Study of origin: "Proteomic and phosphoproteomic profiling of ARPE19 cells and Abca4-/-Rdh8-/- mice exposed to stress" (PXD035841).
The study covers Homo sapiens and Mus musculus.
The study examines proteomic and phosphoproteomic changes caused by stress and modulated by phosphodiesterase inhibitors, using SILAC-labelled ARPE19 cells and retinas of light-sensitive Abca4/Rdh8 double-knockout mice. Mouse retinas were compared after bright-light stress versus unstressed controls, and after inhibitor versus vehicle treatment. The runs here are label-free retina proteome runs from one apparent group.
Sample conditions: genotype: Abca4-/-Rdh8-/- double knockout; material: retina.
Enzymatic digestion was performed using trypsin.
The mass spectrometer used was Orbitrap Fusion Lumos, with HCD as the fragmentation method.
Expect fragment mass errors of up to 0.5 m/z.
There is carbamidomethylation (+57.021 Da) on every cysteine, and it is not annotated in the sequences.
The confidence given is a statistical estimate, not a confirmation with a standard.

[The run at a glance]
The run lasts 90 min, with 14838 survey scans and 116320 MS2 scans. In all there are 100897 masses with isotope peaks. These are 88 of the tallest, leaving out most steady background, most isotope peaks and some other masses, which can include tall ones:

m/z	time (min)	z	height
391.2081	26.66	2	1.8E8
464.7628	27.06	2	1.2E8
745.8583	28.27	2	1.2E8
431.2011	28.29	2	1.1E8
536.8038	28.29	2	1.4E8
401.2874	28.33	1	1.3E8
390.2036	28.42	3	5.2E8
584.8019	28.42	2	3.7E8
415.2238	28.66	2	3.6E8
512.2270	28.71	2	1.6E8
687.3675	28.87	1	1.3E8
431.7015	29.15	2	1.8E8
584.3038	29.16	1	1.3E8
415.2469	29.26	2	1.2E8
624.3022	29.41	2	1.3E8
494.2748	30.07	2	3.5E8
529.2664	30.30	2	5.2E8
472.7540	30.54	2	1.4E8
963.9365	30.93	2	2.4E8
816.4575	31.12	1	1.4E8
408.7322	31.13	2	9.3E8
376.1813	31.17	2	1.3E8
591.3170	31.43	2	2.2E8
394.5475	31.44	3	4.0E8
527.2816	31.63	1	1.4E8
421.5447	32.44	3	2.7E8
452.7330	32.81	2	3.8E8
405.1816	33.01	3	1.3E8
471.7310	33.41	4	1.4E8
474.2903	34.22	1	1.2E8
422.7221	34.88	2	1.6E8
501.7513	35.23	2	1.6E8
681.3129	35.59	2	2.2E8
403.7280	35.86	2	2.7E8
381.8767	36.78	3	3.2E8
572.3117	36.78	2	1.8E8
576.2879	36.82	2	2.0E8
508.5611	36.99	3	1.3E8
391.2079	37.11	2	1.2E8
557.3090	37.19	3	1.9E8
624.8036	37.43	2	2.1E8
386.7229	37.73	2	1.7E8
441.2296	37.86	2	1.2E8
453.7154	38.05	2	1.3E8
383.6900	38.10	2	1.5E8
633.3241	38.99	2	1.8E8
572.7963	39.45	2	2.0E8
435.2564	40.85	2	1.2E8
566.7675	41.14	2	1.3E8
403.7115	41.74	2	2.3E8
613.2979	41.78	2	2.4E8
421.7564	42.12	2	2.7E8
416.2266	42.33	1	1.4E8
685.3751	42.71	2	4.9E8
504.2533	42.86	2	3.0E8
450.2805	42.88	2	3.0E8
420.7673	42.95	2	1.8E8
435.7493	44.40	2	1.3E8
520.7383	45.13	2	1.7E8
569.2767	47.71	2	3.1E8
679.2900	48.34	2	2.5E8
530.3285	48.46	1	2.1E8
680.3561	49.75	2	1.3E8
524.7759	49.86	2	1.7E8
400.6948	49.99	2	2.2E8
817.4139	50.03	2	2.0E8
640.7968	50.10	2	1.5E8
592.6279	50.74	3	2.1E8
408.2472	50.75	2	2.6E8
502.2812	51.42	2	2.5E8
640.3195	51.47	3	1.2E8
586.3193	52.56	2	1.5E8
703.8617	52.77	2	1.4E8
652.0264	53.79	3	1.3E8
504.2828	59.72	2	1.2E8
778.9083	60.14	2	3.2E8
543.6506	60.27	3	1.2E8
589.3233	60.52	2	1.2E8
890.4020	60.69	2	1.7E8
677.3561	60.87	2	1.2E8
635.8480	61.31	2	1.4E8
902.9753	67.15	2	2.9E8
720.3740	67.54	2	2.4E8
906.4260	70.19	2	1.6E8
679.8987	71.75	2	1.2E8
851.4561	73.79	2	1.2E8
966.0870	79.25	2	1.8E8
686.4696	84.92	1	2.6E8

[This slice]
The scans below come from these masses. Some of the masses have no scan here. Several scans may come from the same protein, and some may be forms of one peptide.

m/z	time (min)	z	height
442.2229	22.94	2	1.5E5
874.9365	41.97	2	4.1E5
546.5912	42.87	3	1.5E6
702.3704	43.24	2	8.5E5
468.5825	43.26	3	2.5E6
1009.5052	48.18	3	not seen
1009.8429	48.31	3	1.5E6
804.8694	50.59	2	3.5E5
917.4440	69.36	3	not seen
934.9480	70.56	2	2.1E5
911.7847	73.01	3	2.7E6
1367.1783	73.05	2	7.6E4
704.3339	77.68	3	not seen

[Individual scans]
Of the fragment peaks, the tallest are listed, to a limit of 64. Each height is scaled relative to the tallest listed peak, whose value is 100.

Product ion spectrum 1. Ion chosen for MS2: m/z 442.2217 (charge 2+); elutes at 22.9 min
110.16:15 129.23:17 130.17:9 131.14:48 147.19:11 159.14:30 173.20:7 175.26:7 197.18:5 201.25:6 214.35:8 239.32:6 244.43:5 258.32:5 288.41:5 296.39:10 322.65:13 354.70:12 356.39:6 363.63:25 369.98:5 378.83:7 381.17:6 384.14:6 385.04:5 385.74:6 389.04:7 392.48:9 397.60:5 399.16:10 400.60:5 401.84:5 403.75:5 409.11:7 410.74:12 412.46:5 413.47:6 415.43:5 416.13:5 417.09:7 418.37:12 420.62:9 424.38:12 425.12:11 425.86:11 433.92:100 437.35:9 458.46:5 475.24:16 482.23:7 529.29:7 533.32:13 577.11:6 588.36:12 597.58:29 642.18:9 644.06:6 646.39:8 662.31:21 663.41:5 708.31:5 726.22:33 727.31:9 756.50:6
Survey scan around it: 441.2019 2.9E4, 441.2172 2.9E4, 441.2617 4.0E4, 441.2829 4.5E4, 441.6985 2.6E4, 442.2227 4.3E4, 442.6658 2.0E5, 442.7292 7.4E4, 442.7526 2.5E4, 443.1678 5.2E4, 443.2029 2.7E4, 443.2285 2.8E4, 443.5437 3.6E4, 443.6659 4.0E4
Proposed peptides:
1. SAHLGGEGR: 0.95
Source protein: Isoform 2 of Zinc finger protein DPF3 (Dpf3, P58269-2) (or a close relative)
Peak annotations: [(175.26, "y1"), (418.37, "y4"), (475.24, "y5"), (588.36, "y6"), (159.14, "b2"), (131.14, "a2"), (110.16, "imm(H)")]

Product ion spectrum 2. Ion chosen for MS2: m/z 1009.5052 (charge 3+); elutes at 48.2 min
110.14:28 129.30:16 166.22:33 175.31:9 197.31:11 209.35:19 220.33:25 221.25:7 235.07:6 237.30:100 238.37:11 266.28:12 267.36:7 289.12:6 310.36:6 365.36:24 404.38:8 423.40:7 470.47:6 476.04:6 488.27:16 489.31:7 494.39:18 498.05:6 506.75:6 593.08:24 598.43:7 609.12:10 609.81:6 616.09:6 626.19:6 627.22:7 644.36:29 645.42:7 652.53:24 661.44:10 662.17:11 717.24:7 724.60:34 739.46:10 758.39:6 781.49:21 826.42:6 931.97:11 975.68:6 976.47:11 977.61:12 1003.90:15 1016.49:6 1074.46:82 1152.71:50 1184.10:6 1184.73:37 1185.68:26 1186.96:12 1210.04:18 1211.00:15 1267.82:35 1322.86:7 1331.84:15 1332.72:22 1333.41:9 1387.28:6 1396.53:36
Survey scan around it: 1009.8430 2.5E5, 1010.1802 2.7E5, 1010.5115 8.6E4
Proposed peptides:
1. VHKEDDGVPVICQVEHPAVTGNLQTQR: 0.99
Source protein: Cell adhesion molecule 1 (Cadm1, Q8R5M8)
Peak annotations: [(175.31, "y1"), (404.38, "y3"), (1184.73, "y11"), (593.08, "y11(2+)"), (661.44, "y12(2+)"), (1074.46, "y19(2+)"), (1210.04, "y22(2+)"), (237.30, "b2"), (365.36, "b3"), (494.39, "b4"), (724.60, "b6"), (781.49, "b7"), (977.61, "b9"), (739.46, "b13(2+)"), (1322.86, "y24-H2O(2+)"), (1332.72, "b12-NH3"), (209.35, "a2"), (1331.84, "y24(2+) or b12-H2O"), (1003.90, "precursor-H2O(3+)"), (110.14, "imm(H)"), (1185.68, "y11+i")]

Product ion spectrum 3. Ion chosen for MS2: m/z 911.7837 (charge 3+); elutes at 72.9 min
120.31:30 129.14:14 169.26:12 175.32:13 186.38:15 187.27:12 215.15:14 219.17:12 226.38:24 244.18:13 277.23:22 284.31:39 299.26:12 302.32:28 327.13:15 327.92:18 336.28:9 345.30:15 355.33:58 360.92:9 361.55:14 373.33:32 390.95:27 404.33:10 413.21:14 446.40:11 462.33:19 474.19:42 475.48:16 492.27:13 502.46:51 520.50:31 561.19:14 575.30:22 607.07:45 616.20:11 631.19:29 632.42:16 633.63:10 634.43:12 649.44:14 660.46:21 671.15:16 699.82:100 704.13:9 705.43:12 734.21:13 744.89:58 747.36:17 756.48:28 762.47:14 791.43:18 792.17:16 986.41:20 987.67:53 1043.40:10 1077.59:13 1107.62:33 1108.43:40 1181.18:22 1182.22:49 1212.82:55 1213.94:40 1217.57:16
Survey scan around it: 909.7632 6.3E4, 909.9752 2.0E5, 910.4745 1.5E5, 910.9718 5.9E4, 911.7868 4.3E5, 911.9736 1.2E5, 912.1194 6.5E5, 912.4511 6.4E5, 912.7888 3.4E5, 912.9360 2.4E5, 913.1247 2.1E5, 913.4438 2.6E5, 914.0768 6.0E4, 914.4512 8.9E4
Proposed peptides:
1. EGDAFELTCEAIGKPQPVMVTWVR: 0.99
Source protein: Cell adhesion molecule 1 (Cadm1, Q8R5M8)
Peak annotations: [(175.32, "y1"), (660.46, "y5"), (791.43, "y6"), (987.67, "y8"), (1212.82, "y10"), (607.07, "y10(2+)"), (671.15, "y11(2+)"), (699.82, "y12(2+)"), (1043.40, "y18(2+)"), (1107.62, "y19(2+)"), (1181.18, "y20(2+)"), (302.32, "b3"), (373.33, "b4"), (520.50, "b5"), (649.44, "b6"), (762.47, "b7"), (169.26, "b2-H2O"), (284.31, "b3-H2O"), (355.33, "b4-H2O"), (345.30, "a4"), (120.31, "imm(F)"), (1213.94, "y10+i")]

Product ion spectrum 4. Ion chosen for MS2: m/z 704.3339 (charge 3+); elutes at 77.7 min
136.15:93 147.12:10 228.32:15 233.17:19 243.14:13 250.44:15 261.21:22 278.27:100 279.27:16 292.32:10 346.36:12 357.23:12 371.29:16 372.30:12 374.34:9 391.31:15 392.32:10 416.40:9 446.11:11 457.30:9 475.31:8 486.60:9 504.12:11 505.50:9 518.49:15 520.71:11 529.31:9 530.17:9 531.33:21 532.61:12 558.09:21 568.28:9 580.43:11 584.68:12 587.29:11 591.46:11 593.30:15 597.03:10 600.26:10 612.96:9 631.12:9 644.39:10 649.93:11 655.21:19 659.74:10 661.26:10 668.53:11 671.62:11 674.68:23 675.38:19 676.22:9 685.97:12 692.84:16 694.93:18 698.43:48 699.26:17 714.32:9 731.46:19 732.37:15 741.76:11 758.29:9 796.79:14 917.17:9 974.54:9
Proposed peptides:
1. YNLEELYQAVENLCSHK isolated at M+1: 0.80
2. YNLEELYQ(deam)AVENLCSHK: 0.05
Deamidation and a 13C precursor both add about 1 Da.
Source protein: Cullin-4A (Cul4a, Q3TCH7) (or a close relative)
Peak annotations, assuming the first: [(147.12, "y1"), (371.29, "y3"), (531.33, "y4"), (644.39, "y5"), (758.29, "y6"), (529.31, "y9(2+)"), (593.30, "y10(2+)"), (731.46, "y12(2+)"), (917.17, "y15(2+)"), (278.27, "b2"), (391.31, "b3"), (698.43, "precursor-H2O(3+)"), (136.15, "imm(Y)")]

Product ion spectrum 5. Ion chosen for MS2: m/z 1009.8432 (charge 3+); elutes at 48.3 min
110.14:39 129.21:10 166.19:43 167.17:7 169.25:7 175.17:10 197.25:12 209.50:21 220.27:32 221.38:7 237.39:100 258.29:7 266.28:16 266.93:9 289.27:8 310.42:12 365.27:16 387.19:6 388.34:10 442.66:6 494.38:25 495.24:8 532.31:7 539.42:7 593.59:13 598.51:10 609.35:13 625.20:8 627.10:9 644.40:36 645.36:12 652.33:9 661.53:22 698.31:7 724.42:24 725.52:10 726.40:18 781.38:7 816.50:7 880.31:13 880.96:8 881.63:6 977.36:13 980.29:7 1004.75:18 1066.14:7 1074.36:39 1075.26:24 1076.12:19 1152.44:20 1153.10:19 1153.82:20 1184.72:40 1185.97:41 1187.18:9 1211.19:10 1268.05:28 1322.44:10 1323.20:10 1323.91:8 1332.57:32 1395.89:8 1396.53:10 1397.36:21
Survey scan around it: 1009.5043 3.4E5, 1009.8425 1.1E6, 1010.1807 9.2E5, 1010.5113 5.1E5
Proposed peptides:
1. VHKEDDGVPVICQVEHPAVTGNLQTQR isolated at M+1: 0.55
2. VHKEDDGVPVICQVEHPAVTGN(deam)LQTQR: 0.15
3. VHKEDDGVPVICQ(deam)VEHPAVTGNLQTQR: 0.05
Source protein: Cell adhesion molecule 1 (Cadm1, Q8R5M8), if the peptide is right
Peak annotations, assuming the first: [(175.17, "y1"), (532.31, "y4"), (266.93, "y4(2+)"), (816.50, "y7"), (1184.72, "y11"), (661.53, "y12(2+)"), (1074.36, "y19(2+)"), (1152.44, "y21(2+)"), (1395.89, "y25(2+)"), (237.39, "b2"), (365.27, "b3"), (494.38, "b4"), (609.35, "b5"), (724.42, "b6"), (781.38, "b7"), (387.19, "y3-NH3"), (110.14, "imm(H)"), (495.24, "b4+i"), (725.52, "b6+i")]

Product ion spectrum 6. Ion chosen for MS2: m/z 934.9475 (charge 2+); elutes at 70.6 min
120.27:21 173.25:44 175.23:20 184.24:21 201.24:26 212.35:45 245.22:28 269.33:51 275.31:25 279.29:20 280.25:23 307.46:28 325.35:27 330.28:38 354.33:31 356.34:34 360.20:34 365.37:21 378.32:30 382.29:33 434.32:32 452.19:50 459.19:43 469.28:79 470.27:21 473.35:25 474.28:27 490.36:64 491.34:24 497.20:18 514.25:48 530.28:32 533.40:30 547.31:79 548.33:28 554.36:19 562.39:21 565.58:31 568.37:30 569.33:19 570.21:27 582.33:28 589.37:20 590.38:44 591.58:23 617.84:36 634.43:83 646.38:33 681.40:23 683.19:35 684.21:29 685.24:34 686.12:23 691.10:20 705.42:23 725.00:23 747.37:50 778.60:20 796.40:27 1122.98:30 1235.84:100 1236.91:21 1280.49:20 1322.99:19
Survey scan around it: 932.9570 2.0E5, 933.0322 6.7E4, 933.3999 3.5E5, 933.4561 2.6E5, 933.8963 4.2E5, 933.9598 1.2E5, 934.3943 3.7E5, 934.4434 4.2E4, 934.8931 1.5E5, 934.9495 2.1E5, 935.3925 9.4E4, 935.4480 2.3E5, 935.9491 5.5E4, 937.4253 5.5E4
Proposed peptides:
1. VDDEMPQHAVLSGPNLF: 0.99
Source protein: Cell adhesion molecule 1 (Cadm1, Q8R5M8)
Peak annotations: [(279.29, "y2"), (490.36, "y4"), (547.31, "y5"), (634.43, "y6"), (747.37, "y7"), (330.28, "b3"), (459.19, "b4"), (590.38, "b5"), (1235.84, "b11"), (473.35, "y4-NH3"), (562.39, "a5"), (120.27, "imm(F)"), (491.34, "y4+i"), (548.33, "y5+i"), (1236.91, "b11+i")]

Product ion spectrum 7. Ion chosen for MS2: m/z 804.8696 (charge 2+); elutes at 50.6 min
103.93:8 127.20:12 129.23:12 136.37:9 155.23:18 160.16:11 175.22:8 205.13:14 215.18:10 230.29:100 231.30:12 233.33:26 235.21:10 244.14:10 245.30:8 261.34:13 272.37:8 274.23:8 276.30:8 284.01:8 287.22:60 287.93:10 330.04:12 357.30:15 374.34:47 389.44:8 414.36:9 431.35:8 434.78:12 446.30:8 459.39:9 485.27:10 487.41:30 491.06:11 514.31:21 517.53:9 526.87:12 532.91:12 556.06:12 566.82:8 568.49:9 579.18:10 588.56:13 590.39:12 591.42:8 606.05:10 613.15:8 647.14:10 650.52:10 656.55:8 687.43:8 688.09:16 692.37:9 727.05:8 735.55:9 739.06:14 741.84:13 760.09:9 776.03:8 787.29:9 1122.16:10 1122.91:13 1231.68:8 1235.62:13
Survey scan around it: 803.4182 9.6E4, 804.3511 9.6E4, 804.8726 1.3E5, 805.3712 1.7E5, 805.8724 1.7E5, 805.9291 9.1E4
Compared with scan 6, this peptide measures about 260.16 Da lighter. Recurring here: scan 6's b4, b5 and b11. Moved by the same mass: that scan's y4 to 230.29 (y2 here), y5 to 287.22 (y3 here), y6 to 374.34 (y4 here), y7 to 487.41 (y5 here).
Proposed peptides:
1. VDDEMPQHAVLSGPN: 0.99
Source protein: Cell adhesion molecule 1 (Cadm1, Q8R5M8)
Peak annotations: [(230.29, "y2"), (287.22, "y3"), (374.34, "y4"), (487.41, "y5"), (215.18, "b2"), (459.39, "b4"), (590.39, "b5"), (687.43, "b6"), (1235.62, "b11"), (357.30, "y4-NH3"), (568.49, "y6-H2O"), (431.35, "a4")]

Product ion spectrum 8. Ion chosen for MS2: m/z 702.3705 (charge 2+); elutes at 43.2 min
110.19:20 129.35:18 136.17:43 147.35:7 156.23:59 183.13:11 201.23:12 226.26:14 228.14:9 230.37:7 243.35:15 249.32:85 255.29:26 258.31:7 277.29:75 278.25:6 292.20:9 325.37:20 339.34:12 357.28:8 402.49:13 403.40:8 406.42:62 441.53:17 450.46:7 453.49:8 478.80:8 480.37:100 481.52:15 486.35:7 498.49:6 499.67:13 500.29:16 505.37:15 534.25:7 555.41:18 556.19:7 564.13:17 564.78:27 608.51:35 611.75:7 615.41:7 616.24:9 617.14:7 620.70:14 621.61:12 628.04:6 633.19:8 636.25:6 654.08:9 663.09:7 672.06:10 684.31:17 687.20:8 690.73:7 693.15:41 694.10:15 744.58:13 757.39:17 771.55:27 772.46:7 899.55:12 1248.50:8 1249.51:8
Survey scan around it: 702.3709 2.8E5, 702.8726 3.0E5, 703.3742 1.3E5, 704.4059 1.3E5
Proposed peptides:
1. YLEVQYKPQVH: 0.99
Source protein: Cell adhesion molecule 1 (Cadm1, Q8R5M8)
Peak annotations: [(156.23, "y1"), (255.29, "y2"), (480.37, "y4"), (608.51, "y5"), (771.55, "y6"), (899.55, "y7"), (450.46, "y7(2+)"), (277.29, "b2"), (406.42, "b3"), (505.37, "b4"), (555.41, "y9-H2O(2+)"), (615.41, "b5-H2O"), (249.32, "a2"), (693.15, "precursor-H2O(2+)"), (110.19, "imm(H)"), (481.52, "y4+i"), (772.46, "y6+i")]

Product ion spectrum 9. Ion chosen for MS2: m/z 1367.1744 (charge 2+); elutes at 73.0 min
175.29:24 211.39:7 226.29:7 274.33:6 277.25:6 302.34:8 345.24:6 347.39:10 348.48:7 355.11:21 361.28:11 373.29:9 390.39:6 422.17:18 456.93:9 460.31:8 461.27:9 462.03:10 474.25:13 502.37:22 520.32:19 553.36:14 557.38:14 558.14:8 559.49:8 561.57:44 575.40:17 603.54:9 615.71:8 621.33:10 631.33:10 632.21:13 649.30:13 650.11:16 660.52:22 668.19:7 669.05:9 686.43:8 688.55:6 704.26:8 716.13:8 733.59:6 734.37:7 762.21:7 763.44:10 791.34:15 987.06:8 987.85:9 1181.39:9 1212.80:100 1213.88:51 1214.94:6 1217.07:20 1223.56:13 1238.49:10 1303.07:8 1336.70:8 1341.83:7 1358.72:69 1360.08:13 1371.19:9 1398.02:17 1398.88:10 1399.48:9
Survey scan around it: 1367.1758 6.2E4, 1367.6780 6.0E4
The same neutral mass as scan 3, in a different charge state and at about the same time. Recurring here: scan 3's b4, b5, b6, y1, y5, y8, y10 and y20(2+).
Proposed peptides:
1. EGDAFELTCEAIGKPQPVMVTWVR: 0.99
Source protein: Cell adhesion molecule 1 (Cadm1, Q8R5M8)
Peak annotations: [(175.29, "y1"), (460.31, "y3"), (561.57, "y4"), (660.52, "y5"), (987.85, "y8"), (1212.80, "y10"), (1398.02, "y12"), (1181.39, "y20(2+)"), (1217.07, "y21(2+)"), (1303.07, "y23(2+)"), (302.34, "b3"), (373.29, "b4"), (520.32, "b5"), (649.30, "b6"), (1223.56, "b11"), (1336.70, "b12"), (355.11, "b4-H2O"), (502.37, "b5-H2O"), (631.33, "b6-H2O"), (345.24, "a4"), (621.33, "a6"), (734.37, "a7"), (791.34, "y6 or y14(2+)"), (1213.88, "y10+i"), (1398.88, "y12+i")]

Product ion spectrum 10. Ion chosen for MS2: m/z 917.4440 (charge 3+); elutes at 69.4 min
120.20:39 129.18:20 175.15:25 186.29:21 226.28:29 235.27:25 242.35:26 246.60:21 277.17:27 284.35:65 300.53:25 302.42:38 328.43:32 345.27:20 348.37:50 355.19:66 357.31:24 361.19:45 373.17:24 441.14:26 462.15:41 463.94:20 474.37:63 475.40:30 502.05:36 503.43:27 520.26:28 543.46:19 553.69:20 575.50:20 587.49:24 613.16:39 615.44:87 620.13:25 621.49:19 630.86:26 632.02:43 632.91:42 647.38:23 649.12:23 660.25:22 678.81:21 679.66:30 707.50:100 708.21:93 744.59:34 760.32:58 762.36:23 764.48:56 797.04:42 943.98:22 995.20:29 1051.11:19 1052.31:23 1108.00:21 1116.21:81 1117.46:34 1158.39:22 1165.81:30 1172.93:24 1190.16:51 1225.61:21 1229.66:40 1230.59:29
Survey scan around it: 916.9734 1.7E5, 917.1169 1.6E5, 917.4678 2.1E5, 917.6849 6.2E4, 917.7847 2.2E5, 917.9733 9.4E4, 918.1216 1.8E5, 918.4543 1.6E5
Against scan 9, this peptide measures about 16.98 Da heavier. Recurring here: that scan's b4, b5, b6, y1 and y5. Moved by the same mass, divided by the ion's charge: scan 9's y10 to 1229.66, y21(2+) to 1225.61.
Proposed peptides:
1. EGDAFELTCEAIGKPQ(deam)PVM(ox)VTWVR: 0.90
Source protein: Cell adhesion molecule 1 (Cadm1, Q8R5M8)
Peak annotations: [(175.15, "y1"), (660.25, "y5"), (1229.66, "y10"), (615.44, "y10(2+)"), (679.66, "y11(2+)"), (708.21, "y12(2+)"), (764.48, "y13(2+)"), (995.20, "y17(2+)"), (1116.21, "y19(2+)"), (744.59, "y19(3+)"), (1225.61, "y21(2+)"), (373.17, "b4"), (520.26, "b5"), (649.12, "b6"), (762.36, "b7"), (355.19, "b4-H2O"), (120.20, "imm(F)"), (1230.59, "y10+i")]

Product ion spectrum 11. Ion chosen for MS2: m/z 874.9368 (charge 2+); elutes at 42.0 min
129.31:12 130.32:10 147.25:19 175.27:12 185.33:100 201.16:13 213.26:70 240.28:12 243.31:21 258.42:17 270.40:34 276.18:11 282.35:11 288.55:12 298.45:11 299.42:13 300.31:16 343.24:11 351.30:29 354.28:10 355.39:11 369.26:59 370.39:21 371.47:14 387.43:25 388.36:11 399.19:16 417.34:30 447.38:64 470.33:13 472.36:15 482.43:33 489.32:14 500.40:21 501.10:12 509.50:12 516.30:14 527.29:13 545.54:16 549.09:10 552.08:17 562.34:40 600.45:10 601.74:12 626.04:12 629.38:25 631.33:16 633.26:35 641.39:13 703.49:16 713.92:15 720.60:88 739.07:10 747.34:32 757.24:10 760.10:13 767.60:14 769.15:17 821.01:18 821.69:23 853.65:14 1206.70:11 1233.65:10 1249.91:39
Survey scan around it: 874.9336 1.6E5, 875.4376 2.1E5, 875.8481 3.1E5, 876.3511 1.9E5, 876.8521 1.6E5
Proposed peptides:
1. VISSIEQK(carb)TSADGNEK: 0.90
Source protein: 14-3-3 protein gamma (Ywhag, P61982)
Peak annotations: [(147.25, "y1"), (276.18, "y2"), (447.38, "y4"), (562.34, "y5"), (633.26, "y6"), (720.60, "y7"), (821.69, "y8"), (1249.91, "y11"), (769.15, "y14(2+)"), (213.26, "b2"), (300.31, "b3"), (387.43, "b4"), (500.40, "b5"), (629.38, "b6"), (703.49, "y7-NH3"), (282.35, "b3-H2O"), (369.26, "b4-H2O"), (482.43, "b5-H2O"), (185.33, "a2"), (472.36, "a5"), (370.39, "b4-H2O+i")]

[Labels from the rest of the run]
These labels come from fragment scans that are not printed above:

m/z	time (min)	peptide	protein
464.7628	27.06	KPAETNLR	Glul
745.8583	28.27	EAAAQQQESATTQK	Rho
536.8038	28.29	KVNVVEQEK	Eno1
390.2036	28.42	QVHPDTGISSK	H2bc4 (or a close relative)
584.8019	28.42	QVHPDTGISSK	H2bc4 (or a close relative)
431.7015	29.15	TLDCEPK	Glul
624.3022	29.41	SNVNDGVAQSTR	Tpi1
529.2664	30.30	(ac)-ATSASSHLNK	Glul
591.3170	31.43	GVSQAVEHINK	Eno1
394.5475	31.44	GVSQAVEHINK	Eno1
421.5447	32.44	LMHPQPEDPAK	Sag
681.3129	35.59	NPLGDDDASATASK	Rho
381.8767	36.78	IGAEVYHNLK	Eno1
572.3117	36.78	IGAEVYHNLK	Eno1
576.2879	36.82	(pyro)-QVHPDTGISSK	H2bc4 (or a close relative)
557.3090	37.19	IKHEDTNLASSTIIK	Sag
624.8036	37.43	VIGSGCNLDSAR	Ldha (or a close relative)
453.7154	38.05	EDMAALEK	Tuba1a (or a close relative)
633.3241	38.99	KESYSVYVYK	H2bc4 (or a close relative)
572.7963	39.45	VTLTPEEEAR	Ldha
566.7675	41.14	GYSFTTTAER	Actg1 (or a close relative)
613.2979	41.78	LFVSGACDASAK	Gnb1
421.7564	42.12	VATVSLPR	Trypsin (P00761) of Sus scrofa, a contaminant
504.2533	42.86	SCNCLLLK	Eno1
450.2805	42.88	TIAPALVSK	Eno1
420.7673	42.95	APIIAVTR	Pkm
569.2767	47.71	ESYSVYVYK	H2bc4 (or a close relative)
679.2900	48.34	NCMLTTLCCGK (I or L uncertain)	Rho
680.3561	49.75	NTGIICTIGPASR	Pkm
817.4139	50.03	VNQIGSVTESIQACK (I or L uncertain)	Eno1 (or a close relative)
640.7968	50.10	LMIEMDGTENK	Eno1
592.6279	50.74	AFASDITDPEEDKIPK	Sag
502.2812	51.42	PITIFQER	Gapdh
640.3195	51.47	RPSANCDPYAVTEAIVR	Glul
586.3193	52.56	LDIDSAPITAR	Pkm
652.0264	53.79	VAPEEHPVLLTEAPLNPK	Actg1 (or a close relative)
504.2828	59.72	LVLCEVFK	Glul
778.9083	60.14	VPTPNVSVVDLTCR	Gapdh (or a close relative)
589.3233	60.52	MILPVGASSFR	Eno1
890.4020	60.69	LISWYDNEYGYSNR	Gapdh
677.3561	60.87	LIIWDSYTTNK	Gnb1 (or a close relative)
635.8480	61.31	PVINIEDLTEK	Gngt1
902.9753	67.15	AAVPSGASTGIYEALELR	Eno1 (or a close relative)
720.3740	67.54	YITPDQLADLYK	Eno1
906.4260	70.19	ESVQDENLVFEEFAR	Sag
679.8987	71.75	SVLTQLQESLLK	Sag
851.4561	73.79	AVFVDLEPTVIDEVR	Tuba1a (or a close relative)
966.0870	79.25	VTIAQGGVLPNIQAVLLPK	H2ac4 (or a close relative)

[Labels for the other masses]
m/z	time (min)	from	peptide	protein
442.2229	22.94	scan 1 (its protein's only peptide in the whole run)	SAHLGGEGR	Dpf3 (or a close relative) (rests on one peptide)
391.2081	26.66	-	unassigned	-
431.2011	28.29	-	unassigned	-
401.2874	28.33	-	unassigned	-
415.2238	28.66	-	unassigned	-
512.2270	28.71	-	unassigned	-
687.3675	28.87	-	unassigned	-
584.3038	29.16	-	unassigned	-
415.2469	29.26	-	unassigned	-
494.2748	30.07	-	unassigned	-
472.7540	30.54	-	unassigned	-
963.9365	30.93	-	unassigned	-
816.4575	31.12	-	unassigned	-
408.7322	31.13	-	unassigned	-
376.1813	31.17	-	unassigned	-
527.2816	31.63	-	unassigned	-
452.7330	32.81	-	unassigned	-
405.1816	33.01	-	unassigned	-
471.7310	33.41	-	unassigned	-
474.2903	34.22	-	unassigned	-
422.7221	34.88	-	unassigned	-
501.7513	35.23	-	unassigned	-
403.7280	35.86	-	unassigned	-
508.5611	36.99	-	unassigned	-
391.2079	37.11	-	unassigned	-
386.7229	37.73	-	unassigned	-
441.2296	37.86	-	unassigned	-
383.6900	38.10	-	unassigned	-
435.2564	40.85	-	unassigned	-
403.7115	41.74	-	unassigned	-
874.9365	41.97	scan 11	VISSIEQK(carb)TSADGNEK	Ywhag
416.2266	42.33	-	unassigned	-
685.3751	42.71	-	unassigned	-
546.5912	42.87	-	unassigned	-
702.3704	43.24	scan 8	YLEVQYKPQVH	Cadm1
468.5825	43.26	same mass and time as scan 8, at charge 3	YLEVQYKPQVH	Cadm1
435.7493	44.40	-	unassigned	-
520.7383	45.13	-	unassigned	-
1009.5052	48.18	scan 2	VHKEDDGVPVICQVEHPAVTGNLQTQR	Cadm1
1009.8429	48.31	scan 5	VHKEDDGVPVICQVEHPAVTGNLQTQR isolated at M+1 (uncertain)	Cadm1, if the peptide is right
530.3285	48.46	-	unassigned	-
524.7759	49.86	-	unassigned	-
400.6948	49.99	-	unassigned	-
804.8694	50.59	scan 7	VDDEMPQHAVLSGPN	Cadm1
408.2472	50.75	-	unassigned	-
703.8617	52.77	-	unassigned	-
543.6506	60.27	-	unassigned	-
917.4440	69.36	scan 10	EGDAFELTCEAIGKPQ(deam)PVM(ox)VTWVR	Cadm1
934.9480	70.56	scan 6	VDDEMPQHAVLSGPNLF	Cadm1
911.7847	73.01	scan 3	EGDAFELTCEAIGKPQPVMVTWVR	Cadm1
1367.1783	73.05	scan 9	EGDAFELTCEAIGKPQPVMVTWVR	Cadm1
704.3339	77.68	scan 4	YNLEELYQAVENLCSHK isolated at M+1 (uncertain)	Cul4a (or a close relative)
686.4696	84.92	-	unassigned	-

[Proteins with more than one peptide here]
- Scans 2, 3, 6, 7, 8, 9 and 10: 5 peptides of Cell adhesion molecule 1 (Cadm1, Q8R5M8). These scans cover residues 212-249 and 262-302 of its 456 residues. Scan 5 may belong here too.